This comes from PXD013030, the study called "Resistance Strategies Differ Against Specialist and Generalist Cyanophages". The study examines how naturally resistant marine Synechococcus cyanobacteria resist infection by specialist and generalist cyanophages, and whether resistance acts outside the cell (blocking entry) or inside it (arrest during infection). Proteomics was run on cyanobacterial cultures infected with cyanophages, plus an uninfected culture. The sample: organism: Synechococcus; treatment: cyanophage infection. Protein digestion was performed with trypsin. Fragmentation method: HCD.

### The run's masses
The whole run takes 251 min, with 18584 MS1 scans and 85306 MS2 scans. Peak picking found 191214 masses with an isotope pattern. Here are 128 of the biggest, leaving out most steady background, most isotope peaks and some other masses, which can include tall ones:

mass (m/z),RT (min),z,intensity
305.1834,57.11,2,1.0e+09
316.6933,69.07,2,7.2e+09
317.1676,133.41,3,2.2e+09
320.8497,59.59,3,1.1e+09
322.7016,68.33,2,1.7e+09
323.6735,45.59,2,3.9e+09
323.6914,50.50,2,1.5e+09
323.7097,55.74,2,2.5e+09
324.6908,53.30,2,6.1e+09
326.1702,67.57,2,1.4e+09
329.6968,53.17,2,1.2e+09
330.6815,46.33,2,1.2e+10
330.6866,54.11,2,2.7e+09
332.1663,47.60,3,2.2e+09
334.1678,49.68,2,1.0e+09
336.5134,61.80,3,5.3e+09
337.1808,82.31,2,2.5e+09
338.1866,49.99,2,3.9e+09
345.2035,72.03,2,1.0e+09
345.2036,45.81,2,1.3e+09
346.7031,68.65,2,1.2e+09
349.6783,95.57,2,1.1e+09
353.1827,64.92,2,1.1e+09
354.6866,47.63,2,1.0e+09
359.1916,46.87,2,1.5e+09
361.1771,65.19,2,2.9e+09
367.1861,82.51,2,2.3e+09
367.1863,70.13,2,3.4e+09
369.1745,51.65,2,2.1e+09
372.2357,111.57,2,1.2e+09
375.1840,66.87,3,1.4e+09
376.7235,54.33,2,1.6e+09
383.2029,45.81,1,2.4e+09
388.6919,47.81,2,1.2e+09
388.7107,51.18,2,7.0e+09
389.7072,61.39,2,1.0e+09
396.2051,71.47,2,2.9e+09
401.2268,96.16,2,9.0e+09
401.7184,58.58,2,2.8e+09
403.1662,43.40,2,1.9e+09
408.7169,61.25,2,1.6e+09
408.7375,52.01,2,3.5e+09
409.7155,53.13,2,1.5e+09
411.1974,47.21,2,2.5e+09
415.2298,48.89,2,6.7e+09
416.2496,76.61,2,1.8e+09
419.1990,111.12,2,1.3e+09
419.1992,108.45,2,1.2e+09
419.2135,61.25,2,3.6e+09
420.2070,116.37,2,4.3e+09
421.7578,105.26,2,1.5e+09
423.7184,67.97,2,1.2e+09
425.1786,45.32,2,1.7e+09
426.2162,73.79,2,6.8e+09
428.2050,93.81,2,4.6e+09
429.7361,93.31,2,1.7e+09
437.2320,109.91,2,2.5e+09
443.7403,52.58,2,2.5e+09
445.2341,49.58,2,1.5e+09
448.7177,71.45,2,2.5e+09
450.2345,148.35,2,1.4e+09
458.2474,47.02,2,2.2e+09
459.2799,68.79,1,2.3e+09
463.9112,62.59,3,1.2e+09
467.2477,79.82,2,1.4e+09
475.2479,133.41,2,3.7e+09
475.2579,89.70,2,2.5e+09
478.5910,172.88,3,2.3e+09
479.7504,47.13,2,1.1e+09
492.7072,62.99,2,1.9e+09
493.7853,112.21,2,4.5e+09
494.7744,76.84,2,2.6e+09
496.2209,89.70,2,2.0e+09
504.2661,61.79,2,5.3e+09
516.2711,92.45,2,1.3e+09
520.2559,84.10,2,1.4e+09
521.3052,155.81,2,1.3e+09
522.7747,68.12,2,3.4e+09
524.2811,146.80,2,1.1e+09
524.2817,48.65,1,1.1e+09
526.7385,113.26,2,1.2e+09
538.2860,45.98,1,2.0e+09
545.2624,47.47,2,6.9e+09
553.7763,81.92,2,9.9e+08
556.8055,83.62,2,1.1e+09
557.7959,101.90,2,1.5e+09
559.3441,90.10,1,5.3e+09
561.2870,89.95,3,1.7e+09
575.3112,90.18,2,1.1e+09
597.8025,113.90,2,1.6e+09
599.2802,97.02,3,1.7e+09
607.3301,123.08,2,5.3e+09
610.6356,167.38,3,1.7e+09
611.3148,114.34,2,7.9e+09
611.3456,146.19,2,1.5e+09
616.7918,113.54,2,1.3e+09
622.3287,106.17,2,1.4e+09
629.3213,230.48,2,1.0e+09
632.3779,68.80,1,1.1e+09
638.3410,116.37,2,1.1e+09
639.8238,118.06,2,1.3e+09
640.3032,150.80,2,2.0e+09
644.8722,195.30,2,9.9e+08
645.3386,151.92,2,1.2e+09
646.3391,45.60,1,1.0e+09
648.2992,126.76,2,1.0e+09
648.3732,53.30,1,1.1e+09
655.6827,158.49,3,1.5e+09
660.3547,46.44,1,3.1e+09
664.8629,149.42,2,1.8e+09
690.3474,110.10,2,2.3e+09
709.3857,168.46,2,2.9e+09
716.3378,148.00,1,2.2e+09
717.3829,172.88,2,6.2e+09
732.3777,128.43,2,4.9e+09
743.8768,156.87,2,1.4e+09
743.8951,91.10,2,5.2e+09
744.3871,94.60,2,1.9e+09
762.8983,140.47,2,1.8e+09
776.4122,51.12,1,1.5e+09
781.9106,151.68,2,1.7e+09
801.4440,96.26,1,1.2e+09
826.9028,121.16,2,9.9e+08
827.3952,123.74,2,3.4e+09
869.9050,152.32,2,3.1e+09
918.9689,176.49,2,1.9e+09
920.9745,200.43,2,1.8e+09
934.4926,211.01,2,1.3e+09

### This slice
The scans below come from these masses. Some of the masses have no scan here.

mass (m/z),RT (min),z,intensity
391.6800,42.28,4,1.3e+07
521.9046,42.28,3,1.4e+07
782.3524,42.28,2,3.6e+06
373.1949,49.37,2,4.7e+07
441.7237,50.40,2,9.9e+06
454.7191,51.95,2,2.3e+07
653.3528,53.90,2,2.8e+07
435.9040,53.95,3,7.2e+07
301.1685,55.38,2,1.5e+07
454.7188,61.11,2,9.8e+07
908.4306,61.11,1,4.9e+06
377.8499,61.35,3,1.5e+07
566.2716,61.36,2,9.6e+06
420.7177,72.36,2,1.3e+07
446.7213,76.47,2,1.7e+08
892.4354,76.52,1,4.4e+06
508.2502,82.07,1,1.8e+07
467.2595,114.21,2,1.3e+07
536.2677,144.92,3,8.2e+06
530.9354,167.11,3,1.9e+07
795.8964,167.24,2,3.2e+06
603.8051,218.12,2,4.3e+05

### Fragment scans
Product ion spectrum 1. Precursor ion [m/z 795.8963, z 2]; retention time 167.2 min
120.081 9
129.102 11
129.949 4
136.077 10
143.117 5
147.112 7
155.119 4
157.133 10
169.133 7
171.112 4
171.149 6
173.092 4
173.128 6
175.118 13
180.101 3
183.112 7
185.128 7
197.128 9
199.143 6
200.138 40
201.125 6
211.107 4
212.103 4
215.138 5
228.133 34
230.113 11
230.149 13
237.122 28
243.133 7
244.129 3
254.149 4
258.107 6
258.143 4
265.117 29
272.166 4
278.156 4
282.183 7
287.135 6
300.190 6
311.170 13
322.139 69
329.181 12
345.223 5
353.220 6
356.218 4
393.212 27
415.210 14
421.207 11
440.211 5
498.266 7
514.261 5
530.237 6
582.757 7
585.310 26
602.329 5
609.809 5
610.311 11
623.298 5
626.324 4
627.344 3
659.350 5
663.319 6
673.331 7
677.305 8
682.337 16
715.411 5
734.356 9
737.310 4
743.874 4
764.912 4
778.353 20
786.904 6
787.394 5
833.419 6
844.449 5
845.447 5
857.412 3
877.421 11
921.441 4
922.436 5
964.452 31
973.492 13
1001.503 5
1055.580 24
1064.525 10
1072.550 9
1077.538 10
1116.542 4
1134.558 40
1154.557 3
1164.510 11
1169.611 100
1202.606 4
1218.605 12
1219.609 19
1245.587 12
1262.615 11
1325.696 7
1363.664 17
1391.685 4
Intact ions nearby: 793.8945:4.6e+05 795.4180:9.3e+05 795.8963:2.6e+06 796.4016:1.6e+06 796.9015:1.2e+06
Peak labels: 147.112 = y_1, 278.156 = y_2, 415.210 = y_3, 530.237 = y_4, 677.305 = y_5, 778.353 = y_6, 877.421 = y_7, 964.452 = y_8, 1077.538 = y_9, 1134.558 = y_10, 1262.615 = y_11, 1363.664 = y_12, 682.337 = y_12²⁺, 228.133 = b_2, 329.181 = b_3, 514.261 = b_5, 627.344 = b_6, 129.102 = y_1-H2O, 1116.542 = y_10-H2O, 1245.587 = y_11-NH3, 623.298 = y_11-NH3²⁺, 673.331 = y_12-H2O²⁺, 211.107 = b_2-NH3, 311.170 = b_3-H2O, 440.211 = b_4-NH3, 610.311 = b_6-NH3, 200.138 = a_2, 258.143 = internal-GLS, 282.183 = internal-LSV-H2O, 287.135 = internal-TQG, 300.190 = internal-LSV, 120.081 = imm. F
Best match: NLTQGLSVTFDHMK
Est. probability: 99%

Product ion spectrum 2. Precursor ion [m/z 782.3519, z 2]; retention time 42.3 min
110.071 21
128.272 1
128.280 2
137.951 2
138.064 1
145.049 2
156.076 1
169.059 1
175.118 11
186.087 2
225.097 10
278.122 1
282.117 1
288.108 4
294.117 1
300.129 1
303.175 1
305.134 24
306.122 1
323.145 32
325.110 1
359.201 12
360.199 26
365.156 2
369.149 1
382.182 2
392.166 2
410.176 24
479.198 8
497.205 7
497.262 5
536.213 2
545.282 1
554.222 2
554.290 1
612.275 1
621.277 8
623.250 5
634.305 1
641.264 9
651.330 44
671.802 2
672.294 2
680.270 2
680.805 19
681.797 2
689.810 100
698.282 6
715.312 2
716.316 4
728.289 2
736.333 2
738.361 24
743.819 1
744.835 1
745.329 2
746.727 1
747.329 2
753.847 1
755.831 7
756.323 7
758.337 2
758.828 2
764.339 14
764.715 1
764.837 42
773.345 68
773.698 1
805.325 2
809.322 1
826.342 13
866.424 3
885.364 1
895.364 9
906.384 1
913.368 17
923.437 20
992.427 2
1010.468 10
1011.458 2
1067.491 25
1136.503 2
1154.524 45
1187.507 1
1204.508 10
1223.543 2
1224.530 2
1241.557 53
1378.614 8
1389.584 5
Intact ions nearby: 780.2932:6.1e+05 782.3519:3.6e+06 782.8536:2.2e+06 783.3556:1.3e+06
Peak labels: 175.118 = y_1, 303.175 = y_2, 360.199 = y_3, 497.262 = y_4, 651.330 = y_6, 738.361 = y_7, 866.424 = y_8, 923.437 = y_9, 1010.468 = y_10, 1067.491 = y_11, 1154.524 = y_12, 1241.557 = y_13, 621.277 = y_13²⁺, 1378.614 = y_14, 689.810 = y_14²⁺, 753.847 = y_15²⁺, 186.087 = b_2, 323.145 = b_3, 410.176 = b_4, 497.205 = b_5, 554.222 = b_6, 641.264 = b_7, 698.282 = b_8, 826.342 = b_9, 913.368 = b_10, 1204.508 = b_13, 1389.584 = b_15, 634.305 = y_6-NH3, 1136.503 = y_12-H2O, 1223.543 = y_13-H2O, 1224.530 = y_13-NH3, 612.275 = y_13-H2O²⁺, 680.805 = y_14-H2O²⁺, 744.835 = y_15-H2O²⁺, 745.329 = y_15-NH3²⁺, 169.059 = b_2-NH3, 305.134 = b_3-H2O, 306.122 = b_3-NH3, 392.166 = b_4-H2O, 479.198 = b_5-H2O, 536.213 = b_6-H2O, 623.250 = b_7-H2O, 680.270 = b_8-H2O, 809.322 = b_9-NH3, 895.364 = b_10-H2O, 992.427 = b_11-H2O, 382.182 = a_4, 773.345 = prec-H2O²⁺, 225.097 = internal-HS, 369.149 = internal-HSSG, 110.071 = imm. H
Best match: GQHSSGSGQSPGHGQR
Est. probability: 99%

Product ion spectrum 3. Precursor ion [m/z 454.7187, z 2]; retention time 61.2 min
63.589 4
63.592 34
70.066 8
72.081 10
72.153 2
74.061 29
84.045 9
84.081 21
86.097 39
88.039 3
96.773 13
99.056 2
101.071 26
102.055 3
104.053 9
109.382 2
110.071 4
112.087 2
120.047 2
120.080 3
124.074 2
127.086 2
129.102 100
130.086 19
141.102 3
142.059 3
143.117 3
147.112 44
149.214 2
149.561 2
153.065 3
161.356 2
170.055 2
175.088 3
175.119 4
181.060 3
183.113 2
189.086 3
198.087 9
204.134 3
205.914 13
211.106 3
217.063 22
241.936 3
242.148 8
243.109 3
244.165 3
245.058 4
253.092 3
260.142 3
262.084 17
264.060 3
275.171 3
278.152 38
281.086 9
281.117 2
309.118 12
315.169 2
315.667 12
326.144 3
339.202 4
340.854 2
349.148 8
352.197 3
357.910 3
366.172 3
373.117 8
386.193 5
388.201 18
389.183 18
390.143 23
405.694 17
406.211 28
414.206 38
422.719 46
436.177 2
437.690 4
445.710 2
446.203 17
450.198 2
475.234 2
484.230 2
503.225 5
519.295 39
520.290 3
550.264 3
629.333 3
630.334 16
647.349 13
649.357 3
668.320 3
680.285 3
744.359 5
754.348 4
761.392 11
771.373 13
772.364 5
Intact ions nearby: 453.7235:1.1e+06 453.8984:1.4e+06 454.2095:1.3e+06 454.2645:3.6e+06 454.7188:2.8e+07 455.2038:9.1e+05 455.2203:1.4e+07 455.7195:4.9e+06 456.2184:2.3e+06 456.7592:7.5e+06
Peak labels: 147.112 = y_1, 278.152 = y_2, 406.211 = y_3, 519.295 = y_4, 647.349 = y_5, 761.392 = y_6, 262.084 = b_2, 390.143 = b_3, 503.225 = b_4, 129.102 = y_1-H2O, 130.086 = y_1-NH3, 260.142 = y_2-H2O, 388.201 = y_3-H2O, 389.183 = y_3-NH3, 315.667 = y_5-NH3²⁺, 744.359 = y_6-NH3, 198.087 = b_2-CH4SO, 245.058 = b_2-NH3, 326.144 = b_3-CH4SO, 373.117 = b_3-NH3, 120.047 = a_1, 475.234 = a_4, 422.719 = prec-CH4SO²⁺, 445.710 = prec-H2O²⁺, 446.203 = prec-NH3²⁺, 84.045 = imm. Q-NH3, 84.081 = imm. K-NH3, 86.097 = imm. L/I, 101.071 = imm. Q, 104.053 = imm. M
Best match: M(+15.99)NQIQMK
Est. probability: 99%

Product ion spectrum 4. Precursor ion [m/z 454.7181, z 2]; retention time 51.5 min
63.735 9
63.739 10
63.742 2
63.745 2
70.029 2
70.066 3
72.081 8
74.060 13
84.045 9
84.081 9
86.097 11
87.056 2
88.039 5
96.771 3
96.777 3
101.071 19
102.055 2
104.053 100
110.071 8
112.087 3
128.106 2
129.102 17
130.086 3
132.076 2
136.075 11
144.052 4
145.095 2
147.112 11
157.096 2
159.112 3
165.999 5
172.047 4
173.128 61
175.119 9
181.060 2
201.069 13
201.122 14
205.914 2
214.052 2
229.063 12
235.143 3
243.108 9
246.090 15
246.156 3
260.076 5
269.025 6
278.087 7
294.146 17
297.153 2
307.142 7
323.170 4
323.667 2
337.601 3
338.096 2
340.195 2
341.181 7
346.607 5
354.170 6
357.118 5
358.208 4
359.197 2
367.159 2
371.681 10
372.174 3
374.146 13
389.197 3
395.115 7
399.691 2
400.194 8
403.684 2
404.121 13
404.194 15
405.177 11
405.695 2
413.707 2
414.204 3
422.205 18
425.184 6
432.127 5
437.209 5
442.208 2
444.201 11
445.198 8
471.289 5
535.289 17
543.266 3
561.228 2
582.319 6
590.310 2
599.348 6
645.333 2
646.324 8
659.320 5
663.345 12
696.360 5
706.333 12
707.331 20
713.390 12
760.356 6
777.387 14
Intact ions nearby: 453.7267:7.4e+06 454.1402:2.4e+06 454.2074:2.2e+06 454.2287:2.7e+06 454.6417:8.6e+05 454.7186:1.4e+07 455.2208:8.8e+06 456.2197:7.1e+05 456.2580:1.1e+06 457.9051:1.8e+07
Peak labels: 147.112 = y_1, 294.146 = y_2, 422.205 = y_3, 535.289 = y_4, 663.345 = y_5, 777.387 = y_6, 389.197 = y_6²⁺, 246.090 = b_2, 374.146 = b_3, 129.102 = y_1-H2O, 130.086 = y_1-NH3, 358.208 = y_3-CH4SO, 404.194 = y_3-H2O, 405.177 = y_3-NH3, 471.289 = y_4-CH4SO, 599.348 = y_5-CH4SO, 646.324 = y_5-NH3, 323.667 = y_5-NH3²⁺, 713.390 = y_6-CH4SO, 760.356 = y_6-NH3, 229.063 = b_2-NH3, 357.118 = b_3-NH3, 84.045 = imm. Q-NH3, 84.081 = imm. K-NH3, 86.097 = imm. L/I, 87.056 = imm. N, 101.071 = imm. Q, 104.053 = imm. M
Best match: MNQIQM(+15.99)K
Est. probability: 99%

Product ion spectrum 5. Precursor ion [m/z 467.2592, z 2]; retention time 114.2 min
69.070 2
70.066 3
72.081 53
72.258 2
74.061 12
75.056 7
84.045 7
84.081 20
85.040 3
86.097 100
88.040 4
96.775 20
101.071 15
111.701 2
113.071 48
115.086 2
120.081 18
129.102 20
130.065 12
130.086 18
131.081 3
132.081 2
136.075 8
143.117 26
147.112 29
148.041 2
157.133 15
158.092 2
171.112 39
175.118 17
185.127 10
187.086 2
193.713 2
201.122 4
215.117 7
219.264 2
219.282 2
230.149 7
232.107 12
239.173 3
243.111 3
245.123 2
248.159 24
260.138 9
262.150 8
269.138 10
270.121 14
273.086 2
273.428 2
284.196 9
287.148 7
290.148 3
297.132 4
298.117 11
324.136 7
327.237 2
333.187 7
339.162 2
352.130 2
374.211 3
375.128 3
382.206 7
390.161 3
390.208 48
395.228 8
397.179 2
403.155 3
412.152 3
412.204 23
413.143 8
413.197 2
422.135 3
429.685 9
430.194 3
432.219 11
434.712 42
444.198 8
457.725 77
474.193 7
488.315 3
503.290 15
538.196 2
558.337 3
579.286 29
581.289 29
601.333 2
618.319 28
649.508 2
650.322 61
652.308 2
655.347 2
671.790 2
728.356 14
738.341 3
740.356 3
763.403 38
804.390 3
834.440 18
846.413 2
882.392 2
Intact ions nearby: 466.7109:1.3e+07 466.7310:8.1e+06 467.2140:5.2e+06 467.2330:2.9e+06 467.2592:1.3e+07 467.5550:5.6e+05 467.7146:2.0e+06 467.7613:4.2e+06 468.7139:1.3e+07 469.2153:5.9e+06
Peak labels: 175.118 = y_1, 432.219 = y_3, 579.286 = y_4, 290.148 = y_4²⁺, 650.322 = y_5, 763.403 = y_6, 382.206 = y_6²⁺, 834.440 = y_7, 171.112 = b_2, 284.196 = b_3, 158.092 = y_1-NH3, 143.117 = a_2, 72.081 = imm. V, 84.045 = imm. E-H2O, 86.097 = imm. L/I, 101.071 = imm. Q, 120.081 = imm. F
Best match: VAIAFQER
Est. probability: 99%

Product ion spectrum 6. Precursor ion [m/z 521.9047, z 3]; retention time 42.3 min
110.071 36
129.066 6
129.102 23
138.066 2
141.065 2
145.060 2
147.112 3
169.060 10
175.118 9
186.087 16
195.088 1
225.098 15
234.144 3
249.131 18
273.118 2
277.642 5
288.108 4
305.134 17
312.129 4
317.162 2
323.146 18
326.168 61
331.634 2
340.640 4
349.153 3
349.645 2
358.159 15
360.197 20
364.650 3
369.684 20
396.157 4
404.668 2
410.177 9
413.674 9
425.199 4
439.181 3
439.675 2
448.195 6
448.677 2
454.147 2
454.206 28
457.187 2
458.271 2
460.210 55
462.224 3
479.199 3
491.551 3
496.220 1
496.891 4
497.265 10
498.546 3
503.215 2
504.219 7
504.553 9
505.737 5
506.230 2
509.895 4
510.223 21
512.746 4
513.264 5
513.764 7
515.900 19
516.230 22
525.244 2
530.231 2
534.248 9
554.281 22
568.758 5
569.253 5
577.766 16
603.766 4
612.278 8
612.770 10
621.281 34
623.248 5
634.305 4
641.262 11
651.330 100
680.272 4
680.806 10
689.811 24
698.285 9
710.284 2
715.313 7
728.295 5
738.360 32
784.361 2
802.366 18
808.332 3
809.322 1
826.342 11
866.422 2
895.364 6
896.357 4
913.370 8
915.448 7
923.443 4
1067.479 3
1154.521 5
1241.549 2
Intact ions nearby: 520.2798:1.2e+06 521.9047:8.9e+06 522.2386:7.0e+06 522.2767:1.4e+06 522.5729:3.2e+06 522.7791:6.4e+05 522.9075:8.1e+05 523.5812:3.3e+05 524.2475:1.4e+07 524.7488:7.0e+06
Same neutral mass as scan 2, at another charge and at about the same time. Recurring here: that scan's y_6, y_7, y_8, y_9, y_12, y_13, y_13²⁺ and y_14²⁺.
Peak labels: 175.118 = y_1, 360.197 = y_3, 249.131 = y_4²⁺, 554.281 = y_5, 277.642 = y_5²⁺, 651.330 = y_6, 326.168 = y_6²⁺, 738.360 = y_7, 369.684 = y_7²⁺, 866.422 = y_8, 923.443 = y_9, 462.224 = y_9²⁺, 505.737 = y_10²⁺, 534.248 = y_11²⁺, 1154.521 = y_12, 577.766 = y_12²⁺, 1241.549 = y_13, 621.281 = y_13²⁺, 689.811 = y_14²⁺, 460.210 = y_14³⁺, 186.087 = b_2, 323.146 = b_3, 410.177 = b_4, 641.262 = b_7, 698.285 = b_8, 349.645 = b_8²⁺, 826.342 = b_9, 413.674 = b_9²⁺, 913.370 = b_10, 457.187 = b_10²⁺, 634.305 = y_6-NH3, 425.199 = y_8-NH3²⁺, 525.244 = y_11-H2O²⁺, 568.758 = y_12-H2O²⁺, 569.253 = y_12-NH3²⁺, 612.278 = y_13-H2O²⁺, 612.770 = y_13-NH3²⁺, 680.806 = y_14-H2O²⁺, 169.060 = b_2-NH3, 305.134 = b_3-H2O, 479.199 = b_5-H2O, 623.248 = b_7-H2O, 312.129 = b_7-H2O²⁺, 680.272 = b_8-H2O, 340.640 = b_8-H2O²⁺, 808.332 = b_9-H2O, 809.322 = b_9-NH3, 404.668 = b_9-H2O²⁺, 895.364 = b_10-H2O, 448.677 = b_10-NH3²⁺, 515.900 = prec-H2O³⁺, 516.230 = prec-NH3³⁺, 145.060 = internal-SG, 195.088 = internal-GH, 225.098 = internal-HS, 273.118 = internal-SGQ, 110.071 = imm. H
Best match: GQHSSGSGQSPGHGQR
Est. probability: 99%

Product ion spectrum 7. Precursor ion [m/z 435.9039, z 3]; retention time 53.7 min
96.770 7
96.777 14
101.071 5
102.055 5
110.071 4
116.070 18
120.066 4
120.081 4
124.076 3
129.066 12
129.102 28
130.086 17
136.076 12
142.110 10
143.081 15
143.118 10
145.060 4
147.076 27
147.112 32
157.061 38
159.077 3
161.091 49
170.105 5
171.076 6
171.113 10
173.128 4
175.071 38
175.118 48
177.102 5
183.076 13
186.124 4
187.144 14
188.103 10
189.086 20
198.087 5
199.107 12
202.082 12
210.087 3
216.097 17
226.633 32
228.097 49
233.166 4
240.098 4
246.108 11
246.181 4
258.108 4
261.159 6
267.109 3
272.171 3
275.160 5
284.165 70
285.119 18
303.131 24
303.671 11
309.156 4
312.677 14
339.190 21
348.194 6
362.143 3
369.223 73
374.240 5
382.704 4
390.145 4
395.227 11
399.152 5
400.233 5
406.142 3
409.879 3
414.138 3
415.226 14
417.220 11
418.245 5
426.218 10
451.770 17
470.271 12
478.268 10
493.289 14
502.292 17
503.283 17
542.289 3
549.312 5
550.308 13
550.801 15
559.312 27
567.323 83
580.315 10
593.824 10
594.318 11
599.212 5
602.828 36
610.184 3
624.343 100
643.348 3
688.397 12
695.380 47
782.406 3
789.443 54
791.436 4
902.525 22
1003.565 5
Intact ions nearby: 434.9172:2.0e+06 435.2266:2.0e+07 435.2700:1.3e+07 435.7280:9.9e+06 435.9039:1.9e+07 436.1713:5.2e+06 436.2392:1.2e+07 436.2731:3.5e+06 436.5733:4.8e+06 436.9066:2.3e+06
Peak labels: 147.112 = y_1, 246.181 = y_2, 374.240 = y_3, 503.283 = y_4, 688.397 = y_5, 789.443 = y_6, 395.227 = y_6²⁺, 902.525 = y_7, 451.770 = y_7²⁺, 1003.565 = y_8, 502.292 = y_8²⁺, 559.312 = y_9²⁺, 602.828 = y_10²⁺, 189.086 = b_2, 303.131 = b_3, 129.102 = y_1-H2O, 130.086 = y_1-NH3, 493.289 = y_8-H2O²⁺, 550.308 = y_9-H2O²⁺, 550.801 = y_9-NH3²⁺, 593.824 = y_10-H2O²⁺, 594.318 = y_10-NH3²⁺, 171.076 = b_2-H2O, 285.119 = b_3-H2O, 161.091 = a_2, 542.289 = internal-K(+57.02)EQV, 101.071 = imm. Q, 102.055 = imm. E
Best match: TSNTITK(+57.02)EQVK
Est. probability: 85%

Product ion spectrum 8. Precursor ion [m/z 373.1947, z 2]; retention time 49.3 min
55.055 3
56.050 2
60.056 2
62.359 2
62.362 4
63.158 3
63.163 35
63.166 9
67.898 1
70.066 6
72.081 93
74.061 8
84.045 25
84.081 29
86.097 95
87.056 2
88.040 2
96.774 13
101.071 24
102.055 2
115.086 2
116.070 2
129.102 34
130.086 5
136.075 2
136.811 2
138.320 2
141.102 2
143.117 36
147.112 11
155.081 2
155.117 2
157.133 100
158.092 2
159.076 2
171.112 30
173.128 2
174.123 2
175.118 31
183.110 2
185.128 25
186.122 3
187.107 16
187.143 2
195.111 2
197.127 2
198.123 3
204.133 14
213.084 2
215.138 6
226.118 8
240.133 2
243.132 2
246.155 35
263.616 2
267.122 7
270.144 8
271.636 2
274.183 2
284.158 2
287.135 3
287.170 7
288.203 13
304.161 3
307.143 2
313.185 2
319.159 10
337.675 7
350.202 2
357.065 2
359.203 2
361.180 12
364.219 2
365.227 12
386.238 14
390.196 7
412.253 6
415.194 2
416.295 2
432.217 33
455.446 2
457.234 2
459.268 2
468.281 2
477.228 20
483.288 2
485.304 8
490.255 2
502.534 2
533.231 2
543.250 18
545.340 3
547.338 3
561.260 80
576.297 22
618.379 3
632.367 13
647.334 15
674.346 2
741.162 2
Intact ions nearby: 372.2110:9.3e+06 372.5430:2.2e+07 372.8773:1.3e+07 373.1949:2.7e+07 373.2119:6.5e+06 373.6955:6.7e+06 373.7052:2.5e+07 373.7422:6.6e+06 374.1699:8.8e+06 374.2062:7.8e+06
Peak labels: 175.118 = y_1, 246.155 = y_2, 432.217 = y_4, 561.260 = y_5, 674.346 = y_6, 337.675 = y_6²⁺, 185.128 = b_2, 158.092 = y_1-NH3, 415.194 = y_4-NH3, 543.250 = y_5-H2O, 157.133 = a_2, 84.045 = imm. E-H2O, 86.097 = imm. L/I, 88.040 = imm. D, 102.055 = imm. E
Best match: AIEDAAR
Est. probability: 55%

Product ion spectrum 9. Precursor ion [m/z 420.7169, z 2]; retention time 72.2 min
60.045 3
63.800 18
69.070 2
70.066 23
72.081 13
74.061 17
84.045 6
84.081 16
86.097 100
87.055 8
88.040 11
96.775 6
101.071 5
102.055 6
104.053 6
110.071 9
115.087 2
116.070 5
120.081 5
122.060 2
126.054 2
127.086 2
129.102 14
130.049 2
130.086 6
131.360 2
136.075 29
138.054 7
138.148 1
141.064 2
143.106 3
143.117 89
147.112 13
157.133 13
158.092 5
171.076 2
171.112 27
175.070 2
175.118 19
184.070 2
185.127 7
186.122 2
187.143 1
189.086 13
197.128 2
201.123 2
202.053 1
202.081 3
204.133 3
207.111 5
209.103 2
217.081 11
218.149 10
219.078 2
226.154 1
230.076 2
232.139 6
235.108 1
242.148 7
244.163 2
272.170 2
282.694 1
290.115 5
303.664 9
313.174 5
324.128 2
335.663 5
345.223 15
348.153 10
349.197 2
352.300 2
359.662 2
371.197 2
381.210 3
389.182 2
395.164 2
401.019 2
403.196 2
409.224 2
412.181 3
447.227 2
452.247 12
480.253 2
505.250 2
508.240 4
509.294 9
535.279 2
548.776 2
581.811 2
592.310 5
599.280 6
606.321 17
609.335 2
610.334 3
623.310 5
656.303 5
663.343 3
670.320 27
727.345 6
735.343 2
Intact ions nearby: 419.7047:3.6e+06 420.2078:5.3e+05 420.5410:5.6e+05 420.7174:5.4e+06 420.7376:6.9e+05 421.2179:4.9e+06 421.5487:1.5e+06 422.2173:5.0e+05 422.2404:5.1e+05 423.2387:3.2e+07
Peak labels: 147.112 = y_1, 218.149 = y_2, 381.210 = y_3, 452.247 = y_4, 599.280 = y_5, 670.320 = y_6, 335.663 = y_6²⁺, 171.112 = b_2, 242.148 = b_3, 389.182 = b_4, 129.102 = y_1-H2O, 130.086 = y_1-NH3, 201.123 = y_2-NH3, 606.321 = y_6-CH4SO, 303.664 = y_6-CH4SO²⁺, 143.117 = a_2, 157.133 = internal-LA-CO, 185.127 = internal-LA, 207.111 = internal-AY-CO, 219.078 = internal-AM(+15.99), 235.108 = internal-AY, 290.115 = internal-AM(+15.99)A, 403.196 = internal-LAM(+15.99)A, 84.081 = imm. K-NH3, 86.097 = imm. L/I, 104.053 = imm. M, 136.075 = imm. Y
Best match: GLAM(+15.99)AYAK
Est. probability: 99%

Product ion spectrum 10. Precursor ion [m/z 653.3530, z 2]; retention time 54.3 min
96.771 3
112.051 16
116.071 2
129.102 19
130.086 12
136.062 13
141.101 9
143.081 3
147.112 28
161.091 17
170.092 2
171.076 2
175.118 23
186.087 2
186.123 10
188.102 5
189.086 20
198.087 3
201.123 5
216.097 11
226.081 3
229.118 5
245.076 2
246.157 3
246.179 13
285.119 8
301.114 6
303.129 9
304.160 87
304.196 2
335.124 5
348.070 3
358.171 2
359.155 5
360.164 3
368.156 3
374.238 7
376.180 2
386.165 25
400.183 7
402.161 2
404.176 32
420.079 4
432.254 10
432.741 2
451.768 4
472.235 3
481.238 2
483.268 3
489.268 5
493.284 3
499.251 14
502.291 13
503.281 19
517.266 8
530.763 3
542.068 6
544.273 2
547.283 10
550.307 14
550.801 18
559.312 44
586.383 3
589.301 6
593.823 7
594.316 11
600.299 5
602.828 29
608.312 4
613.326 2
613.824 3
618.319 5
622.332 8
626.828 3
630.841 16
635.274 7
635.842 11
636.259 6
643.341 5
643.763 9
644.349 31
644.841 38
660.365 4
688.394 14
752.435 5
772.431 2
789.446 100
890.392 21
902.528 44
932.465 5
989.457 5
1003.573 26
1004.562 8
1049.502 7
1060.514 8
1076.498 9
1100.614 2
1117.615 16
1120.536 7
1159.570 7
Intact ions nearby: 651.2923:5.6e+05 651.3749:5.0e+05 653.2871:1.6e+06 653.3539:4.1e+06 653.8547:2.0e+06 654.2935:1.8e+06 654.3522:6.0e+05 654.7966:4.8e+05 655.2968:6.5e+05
The same neutral mass as scan 7, in a different charge state. The peaks in common include scan 7's y_5, y_6, y_7, y_7²⁺, y_8, y_8²⁺, y_9²⁺ and y_10²⁺.
Peak labels: 147.112 = y_1, 246.179 = y_2, 374.238 = y_3, 503.281 = y_4, 688.394 = y_5, 789.446 = y_6, 902.528 = y_7, 451.768 = y_7²⁺, 1003.573 = y_8, 502.291 = y_8²⁺, 1117.615 = y_9, 559.312 = y_9²⁺, 602.828 = y_10²⁺, 189.086 = b_2, 303.129 = b_3, 404.176 = b_4, 932.465 = b_8, 1060.514 = b_9, 530.763 = b_9²⁺, 129.102 = y_1-H2O, 130.086 = y_1-NH3, 493.284 = y_8-H2O²⁺, 550.307 = y_9-H2O²⁺, 550.801 = y_9-NH3²⁺, 593.823 = y_10-H2O²⁺, 594.316 = y_10-NH3²⁺, 171.076 = b_2-H2O, 285.119 = b_3-H2O, 386.165 = b_4-H2O, 499.251 = b_5-H2O, 600.299 = b_6-H2O, 161.091 = a_2, 376.180 = a_4, 644.349 = prec-H2O²⁺, 644.841 = prec-NH3²⁺, 188.102 = internal-NT-CO, 198.087 = internal-NT-H2O, 216.097 = internal-NT, 544.273 = internal-TK(+57.02)EQ
Best match: TSNTITK(+57.02)EQVK
Est. probability: 75%

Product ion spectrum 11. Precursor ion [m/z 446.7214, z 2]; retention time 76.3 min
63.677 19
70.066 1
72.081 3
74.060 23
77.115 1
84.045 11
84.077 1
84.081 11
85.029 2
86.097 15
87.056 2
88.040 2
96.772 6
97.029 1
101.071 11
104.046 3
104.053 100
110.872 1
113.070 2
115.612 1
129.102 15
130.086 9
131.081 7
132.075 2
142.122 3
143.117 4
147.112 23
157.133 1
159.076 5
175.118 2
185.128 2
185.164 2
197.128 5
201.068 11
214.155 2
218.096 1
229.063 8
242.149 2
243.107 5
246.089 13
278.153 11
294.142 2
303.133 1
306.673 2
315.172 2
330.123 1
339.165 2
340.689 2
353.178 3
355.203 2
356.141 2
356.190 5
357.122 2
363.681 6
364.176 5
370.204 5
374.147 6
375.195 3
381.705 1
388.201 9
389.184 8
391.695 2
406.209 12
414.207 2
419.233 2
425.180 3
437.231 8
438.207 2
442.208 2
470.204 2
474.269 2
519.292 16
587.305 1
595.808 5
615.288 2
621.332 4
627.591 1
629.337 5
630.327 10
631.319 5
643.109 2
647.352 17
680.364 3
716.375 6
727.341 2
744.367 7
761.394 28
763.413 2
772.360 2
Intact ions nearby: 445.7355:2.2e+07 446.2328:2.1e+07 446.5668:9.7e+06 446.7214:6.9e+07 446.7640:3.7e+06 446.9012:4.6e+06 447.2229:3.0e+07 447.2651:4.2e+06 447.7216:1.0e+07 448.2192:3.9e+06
Compared with scan 4, this peptide measures about 15.99 Da lighter. Recurring here: that scan's b_2, b_3 and y_1. Shifted by that mass: that scan's y_2 to 278.153, y_3 to 406.209, y_4 to 519.292, y_5 to 647.352, y_6 to 761.394.
Peak labels: 147.112 = y_1, 278.153 = y_2, 406.209 = y_3, 519.292 = y_4, 647.352 = y_5, 761.394 = y_6, 246.089 = b_2, 374.147 = b_3, 615.288 = b_5, 129.102 = y_1-H2O, 130.086 = y_1-NH3, 388.201 = y_3-H2O, 389.184 = y_3-NH3, 630.327 = y_5-NH3, 744.367 = y_6-NH3, 229.063 = b_2-NH3, 356.141 = b_3-H2O, 357.122 = b_3-NH3, 470.204 = b_4-NH3, 218.096 = a_2, 438.207 = prec-NH3²⁺, 214.155 = internal-QI-CO, 242.149 = internal-QI, 243.107 = internal-NQ, 356.190 = internal-NQI, 370.204 = internal-QIQ, 84.045 = imm. Q-NH3, 84.081 = imm. K-NH3, 86.097 = imm. L/I, 87.056 = imm. N, 101.071 = imm. Q, 104.053 = imm. M
Best match: MNQIQMK
Est. probability: 99%

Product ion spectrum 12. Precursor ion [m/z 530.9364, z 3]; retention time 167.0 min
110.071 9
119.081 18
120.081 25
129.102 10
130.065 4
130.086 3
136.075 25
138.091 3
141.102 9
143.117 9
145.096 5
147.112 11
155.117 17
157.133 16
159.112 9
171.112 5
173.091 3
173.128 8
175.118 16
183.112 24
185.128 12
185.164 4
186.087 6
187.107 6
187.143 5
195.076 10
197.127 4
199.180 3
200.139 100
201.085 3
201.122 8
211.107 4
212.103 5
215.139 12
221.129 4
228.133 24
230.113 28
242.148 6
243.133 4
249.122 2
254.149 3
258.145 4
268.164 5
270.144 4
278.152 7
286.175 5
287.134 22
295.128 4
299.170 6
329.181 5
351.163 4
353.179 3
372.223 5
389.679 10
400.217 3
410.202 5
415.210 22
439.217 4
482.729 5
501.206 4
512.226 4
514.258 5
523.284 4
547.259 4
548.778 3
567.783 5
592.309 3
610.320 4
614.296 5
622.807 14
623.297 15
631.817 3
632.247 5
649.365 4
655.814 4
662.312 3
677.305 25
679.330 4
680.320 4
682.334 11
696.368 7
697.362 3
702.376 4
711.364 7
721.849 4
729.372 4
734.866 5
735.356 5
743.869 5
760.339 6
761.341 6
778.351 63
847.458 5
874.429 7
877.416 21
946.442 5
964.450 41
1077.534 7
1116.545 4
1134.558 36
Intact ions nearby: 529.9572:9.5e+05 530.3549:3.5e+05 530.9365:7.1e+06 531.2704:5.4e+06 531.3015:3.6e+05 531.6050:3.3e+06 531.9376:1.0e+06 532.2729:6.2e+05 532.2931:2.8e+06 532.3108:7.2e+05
Same neutral mass as scan 1, at another charge and at about the same time. The peaks in common include that scan's y_3, y_5, y_6, y_7, y_8, y_9, y_10 and y_12²⁺.
Peak labels: 147.112 = y_1, 278.152 = y_2, 415.210 = y_3, 677.305 = y_5, 778.351 = y_6, 389.679 = y_6²⁺, 877.416 = y_7, 439.217 = y_7²⁺, 964.450 = y_8, 482.729 = y_8²⁺, 1077.534 = y_9, 1134.558 = y_10, 567.783 = y_10²⁺, 682.334 = y_12²⁺, 228.133 = b_2, 329.181 = b_3, 514.258 = b_5, 129.102 = y_1-H2O, 130.086 = y_1-NH3, 512.226 = y_4-H2O, 760.339 = y_6-H2O, 946.442 = y_8-H2O, 1116.545 = y_10-H2O, 622.807 = y_11-H2O²⁺, 623.297 = y_11-NH3²⁺, 211.107 = b_2-NH3, 610.320 = b_6-NH3, 696.368 = b_7-H2O, 200.139 = a_2, 143.117 = internal-GL-CO, 159.112 = internal-SV-CO, 171.112 = internal-GL, 173.128 = internal-LS-CO, 183.112 = internal-LS-H2O, 186.087 = internal-QG, 187.107 = internal-SV, 187.143 = internal-LT-CO, 197.127 = internal-LT-H2O, 201.122 = internal-LS, 212.103 = internal-TQ-H2O, 215.139 = internal-LT, 221.129 = internal-TF-CO, 230.113 = internal-TQ, 249.122 = internal-TF, 258.145 = internal-GLS, 287.134 = internal-TQG, 299.170 = internal-QGL, 400.217 = internal-LTQG, 501.206 = internal-TFDH, 110.071 = imm. H, 120.081 = imm. F
Best match: NLTQGLSVTFDHMK
Est. probability: 99%

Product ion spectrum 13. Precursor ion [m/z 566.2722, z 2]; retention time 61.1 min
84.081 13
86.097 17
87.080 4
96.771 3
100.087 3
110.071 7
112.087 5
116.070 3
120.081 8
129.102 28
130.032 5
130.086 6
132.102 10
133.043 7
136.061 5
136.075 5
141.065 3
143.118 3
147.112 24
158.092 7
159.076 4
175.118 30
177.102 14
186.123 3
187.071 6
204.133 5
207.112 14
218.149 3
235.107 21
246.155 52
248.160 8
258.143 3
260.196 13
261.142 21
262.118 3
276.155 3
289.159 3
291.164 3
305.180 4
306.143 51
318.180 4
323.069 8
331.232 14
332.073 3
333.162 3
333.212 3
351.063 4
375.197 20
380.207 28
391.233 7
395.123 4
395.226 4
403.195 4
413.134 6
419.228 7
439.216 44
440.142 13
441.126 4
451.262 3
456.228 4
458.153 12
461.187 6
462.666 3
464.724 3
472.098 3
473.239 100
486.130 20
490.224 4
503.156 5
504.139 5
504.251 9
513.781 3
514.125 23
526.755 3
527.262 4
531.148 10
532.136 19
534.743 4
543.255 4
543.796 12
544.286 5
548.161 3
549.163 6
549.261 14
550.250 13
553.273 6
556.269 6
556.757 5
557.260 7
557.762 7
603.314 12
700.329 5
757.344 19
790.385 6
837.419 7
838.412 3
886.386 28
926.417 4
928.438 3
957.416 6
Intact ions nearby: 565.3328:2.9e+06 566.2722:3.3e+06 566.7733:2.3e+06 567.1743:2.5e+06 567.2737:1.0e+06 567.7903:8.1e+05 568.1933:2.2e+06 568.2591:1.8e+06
Peak labels: 175.118 = y_1, 246.155 = y_2, 375.197 = y_3, 490.224 = y_4, 380.207 = y_6²⁺, 473.239 = y_8²⁺, 187.071 = b_2, 757.344 = b_7, 886.386 = b_8, 957.416 = b_9, 158.092 = y_1-NH3, 928.438 = y_8-NH3, 464.724 = y_8-NH3²⁺, 159.076 = a_2, 557.260 = prec-H2O²⁺, 557.762 = prec-NH3²⁺, 86.097 = imm. L/I, 112.087 = imm. R-NH3
Best match: ADADRLDEAR
Est. probability: 99%

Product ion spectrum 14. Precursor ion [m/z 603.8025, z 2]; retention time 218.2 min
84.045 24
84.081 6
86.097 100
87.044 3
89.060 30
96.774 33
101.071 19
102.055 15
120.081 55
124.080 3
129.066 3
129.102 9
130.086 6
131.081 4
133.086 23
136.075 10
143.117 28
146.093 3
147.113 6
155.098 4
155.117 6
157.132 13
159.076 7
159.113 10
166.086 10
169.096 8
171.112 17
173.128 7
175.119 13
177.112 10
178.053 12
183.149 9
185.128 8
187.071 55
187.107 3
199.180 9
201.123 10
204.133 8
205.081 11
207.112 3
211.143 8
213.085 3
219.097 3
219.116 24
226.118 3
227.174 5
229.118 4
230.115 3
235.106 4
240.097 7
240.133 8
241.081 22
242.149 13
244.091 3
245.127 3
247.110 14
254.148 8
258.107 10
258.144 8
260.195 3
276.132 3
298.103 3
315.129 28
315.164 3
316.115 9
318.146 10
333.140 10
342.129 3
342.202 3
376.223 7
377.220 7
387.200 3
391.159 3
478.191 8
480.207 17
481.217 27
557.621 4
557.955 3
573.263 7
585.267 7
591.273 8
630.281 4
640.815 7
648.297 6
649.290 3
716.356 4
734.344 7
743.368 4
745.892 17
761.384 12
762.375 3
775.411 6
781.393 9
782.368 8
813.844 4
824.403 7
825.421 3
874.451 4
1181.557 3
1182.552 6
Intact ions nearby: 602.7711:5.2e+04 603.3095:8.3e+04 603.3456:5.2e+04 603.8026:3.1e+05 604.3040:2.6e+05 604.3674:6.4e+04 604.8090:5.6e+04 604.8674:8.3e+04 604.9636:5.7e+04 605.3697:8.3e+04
Peak labels: 205.081 = y_2, 333.140 = y_3, 171.112 = b_2, 258.144 = b_3, 648.297 = b_6, 761.384 = b_7, 187.071 = y_2-H2O, 315.129 = y_3-H2O, 316.115 = y_3-NH3, 240.133 = b_3-H2O, 387.200 = b_4-H2O, 630.281 = b_6-H2O, 743.368 = b_7-H2O, 143.117 = a_2, 342.202 = internal-DLI, 391.159 = internal-FQD, 478.191 = internal-SFQD, 84.045 = imm. E-H2O, 86.097 = imm. L/I, 101.071 = imm. Q, 102.055 = imm. E, 120.081 = imm. F
Best match: GLSFQDLIQEG
Est. probability: 99%

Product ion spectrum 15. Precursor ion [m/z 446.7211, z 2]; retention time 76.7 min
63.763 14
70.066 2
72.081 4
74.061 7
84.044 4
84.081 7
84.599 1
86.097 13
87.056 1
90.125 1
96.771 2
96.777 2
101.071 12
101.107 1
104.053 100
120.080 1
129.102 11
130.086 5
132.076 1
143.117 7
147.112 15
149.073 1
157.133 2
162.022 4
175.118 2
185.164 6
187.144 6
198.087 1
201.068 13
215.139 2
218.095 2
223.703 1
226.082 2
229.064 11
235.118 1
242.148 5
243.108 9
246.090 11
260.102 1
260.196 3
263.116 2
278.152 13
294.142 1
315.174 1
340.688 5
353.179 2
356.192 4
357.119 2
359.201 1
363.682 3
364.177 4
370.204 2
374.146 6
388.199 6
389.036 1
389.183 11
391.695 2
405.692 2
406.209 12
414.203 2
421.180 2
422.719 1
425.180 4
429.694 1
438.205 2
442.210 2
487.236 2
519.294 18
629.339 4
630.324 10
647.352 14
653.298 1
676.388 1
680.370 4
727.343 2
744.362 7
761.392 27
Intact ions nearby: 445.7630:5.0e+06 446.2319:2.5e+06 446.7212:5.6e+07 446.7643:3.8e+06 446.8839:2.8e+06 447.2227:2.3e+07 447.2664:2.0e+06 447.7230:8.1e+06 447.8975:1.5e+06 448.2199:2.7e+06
The same precursor as scan 11 and at about the same time. The peaks in common include that scan's b_2, b_3, y_1, y_2, y_3, y_4, y_5 and y_6.
Peak labels: 147.112 = y_1, 278.152 = y_2, 406.209 = y_3, 519.294 = y_4, 647.352 = y_5, 761.392 = y_6, 246.090 = b_2, 374.146 = b_3, 487.236 = b_4, 129.102 = y_1-H2O, 130.086 = y_1-NH3, 388.199 = y_3-H2O, 389.183 = y_3-NH3, 630.324 = y_5-NH3, 744.362 = y_6-NH3, 229.064 = b_2-NH3, 357.119 = b_3-NH3, 218.095 = a_2, 438.205 = prec-NH3²⁺, 242.148 = internal-QI, 243.108 = internal-NQ, 356.192 = internal-NQI, 370.204 = internal-QIQ, 84.044 = imm. Q-NH3, 84.081 = imm. K-NH3, 86.097 = imm. L/I, 87.056 = imm. N, 101.071 = imm. Q, 101.107 = imm. K, 104.053 = imm. M
Best match: MNQIQMK
Est. probability: 99%

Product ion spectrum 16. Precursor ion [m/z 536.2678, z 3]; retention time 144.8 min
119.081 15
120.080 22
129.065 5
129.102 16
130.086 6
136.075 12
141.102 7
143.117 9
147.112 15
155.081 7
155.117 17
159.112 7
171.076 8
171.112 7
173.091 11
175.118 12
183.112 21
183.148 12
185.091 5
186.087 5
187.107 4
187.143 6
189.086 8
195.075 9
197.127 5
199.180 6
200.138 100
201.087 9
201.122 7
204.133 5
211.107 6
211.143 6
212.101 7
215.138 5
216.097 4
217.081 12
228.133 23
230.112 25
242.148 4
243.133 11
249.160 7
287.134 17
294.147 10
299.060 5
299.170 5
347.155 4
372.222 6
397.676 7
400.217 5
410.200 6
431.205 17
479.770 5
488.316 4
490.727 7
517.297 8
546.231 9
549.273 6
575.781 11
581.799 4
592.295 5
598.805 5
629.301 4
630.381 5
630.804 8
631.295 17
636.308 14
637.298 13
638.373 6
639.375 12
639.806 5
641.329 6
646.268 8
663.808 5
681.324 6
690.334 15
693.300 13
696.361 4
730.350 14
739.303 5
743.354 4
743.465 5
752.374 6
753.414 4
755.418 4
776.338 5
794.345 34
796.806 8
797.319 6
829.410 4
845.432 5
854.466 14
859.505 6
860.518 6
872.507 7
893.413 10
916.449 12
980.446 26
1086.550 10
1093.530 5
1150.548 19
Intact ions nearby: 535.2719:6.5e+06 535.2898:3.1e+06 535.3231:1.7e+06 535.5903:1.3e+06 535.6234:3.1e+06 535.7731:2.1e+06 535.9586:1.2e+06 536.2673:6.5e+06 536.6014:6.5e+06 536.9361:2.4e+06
Relative to scan 12, this peptide measures about 15.99 Da heavier. Recurring here: that scan's b_2 and y_1. Shifted by that mass, divided by the ion's charge: scan 12's y_2 to 294.147, y_3 to 431.205, y_5 to 693.300, y_6 to 794.345, y_6²⁺ to 397.676.
Peak labels: 147.112 = y_1, 294.147 = y_2, 431.205 = y_3, 546.231 = y_4, 693.300 = y_5, 347.155 = y_5²⁺, 794.345 = y_6, 397.676 = y_6²⁺, 893.413 = y_7, 980.446 = y_8, 490.727 = y_8²⁺, 1093.530 = y_9, 1150.548 = y_10, 575.781 = y_10²⁺, 639.806 = y_11²⁺, 690.334 = y_12²⁺, 228.133 = b_2, 129.102 = y_1-H2O, 130.086 = y_1-NH3, 629.301 = y_5-CH4SO, 730.350 = y_6-CH4SO, 776.338 = y_6-H2O, 829.410 = y_7-CH4SO, 916.449 = y_8-CH4SO, 1086.550 = y_10-CH4SO, 630.804 = y_11-H2O²⁺, 631.295 = y_11-NH3²⁺, 681.324 = y_12-H2O²⁺, 211.107 = b_2-NH3, 696.361 = b_7-H2O, 200.138 = a_2, 143.117 = internal-GL-CO, 159.112 = internal-SV-CO, 171.112 = internal-GL, 183.112 = internal-LS-H2O, 186.087 = internal-QG, 187.107 = internal-SV, 187.143 = internal-LT-CO, 197.127 = internal-LT-H2O, 201.122 = internal-LS, 212.101 = internal-TQ-H2O, 215.138 = internal-LT, 230.112 = internal-TQ, 287.134 = internal-TQG, 299.170 = internal-QGL, 400.217 = internal-LTQG, 120.080 = imm. F
Best match: NLTQGLSVTFDHM(+15.99)K
Est. probability: 99%

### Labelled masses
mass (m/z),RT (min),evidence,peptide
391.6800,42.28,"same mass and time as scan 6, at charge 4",GQHSSGSGQSPGHGQR
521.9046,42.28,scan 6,GQHSSGSGQSPGHGQR
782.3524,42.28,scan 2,GQHSSGSGQSPGHGQR
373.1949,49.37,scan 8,AIEDAAR (uncertain)
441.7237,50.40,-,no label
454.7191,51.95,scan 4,MNQIQM(+15.99)K
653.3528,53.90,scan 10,TSNTITK(+57.02)EQVK (uncertain)
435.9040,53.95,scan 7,TSNTITK(+57.02)EQVK
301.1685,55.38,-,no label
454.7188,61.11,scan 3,M(+15.99)NQIQMK
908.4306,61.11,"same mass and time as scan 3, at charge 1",M(+15.99)NQIQMK
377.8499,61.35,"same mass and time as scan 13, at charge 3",ADADRLDEAR
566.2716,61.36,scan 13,ADADRLDEAR
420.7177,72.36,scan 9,GLAM(+15.99)AYAK
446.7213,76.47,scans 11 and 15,MNQIQMK
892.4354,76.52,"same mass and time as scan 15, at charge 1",MNQIQMK
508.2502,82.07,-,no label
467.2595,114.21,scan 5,VAIAFQER
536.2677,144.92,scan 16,NLTQGLSVTFDHM(+15.99)K
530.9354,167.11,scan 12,NLTQGLSVTFDHMK
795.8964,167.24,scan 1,NLTQGLSVTFDHMK
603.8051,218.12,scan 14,GLSFQDLIQEG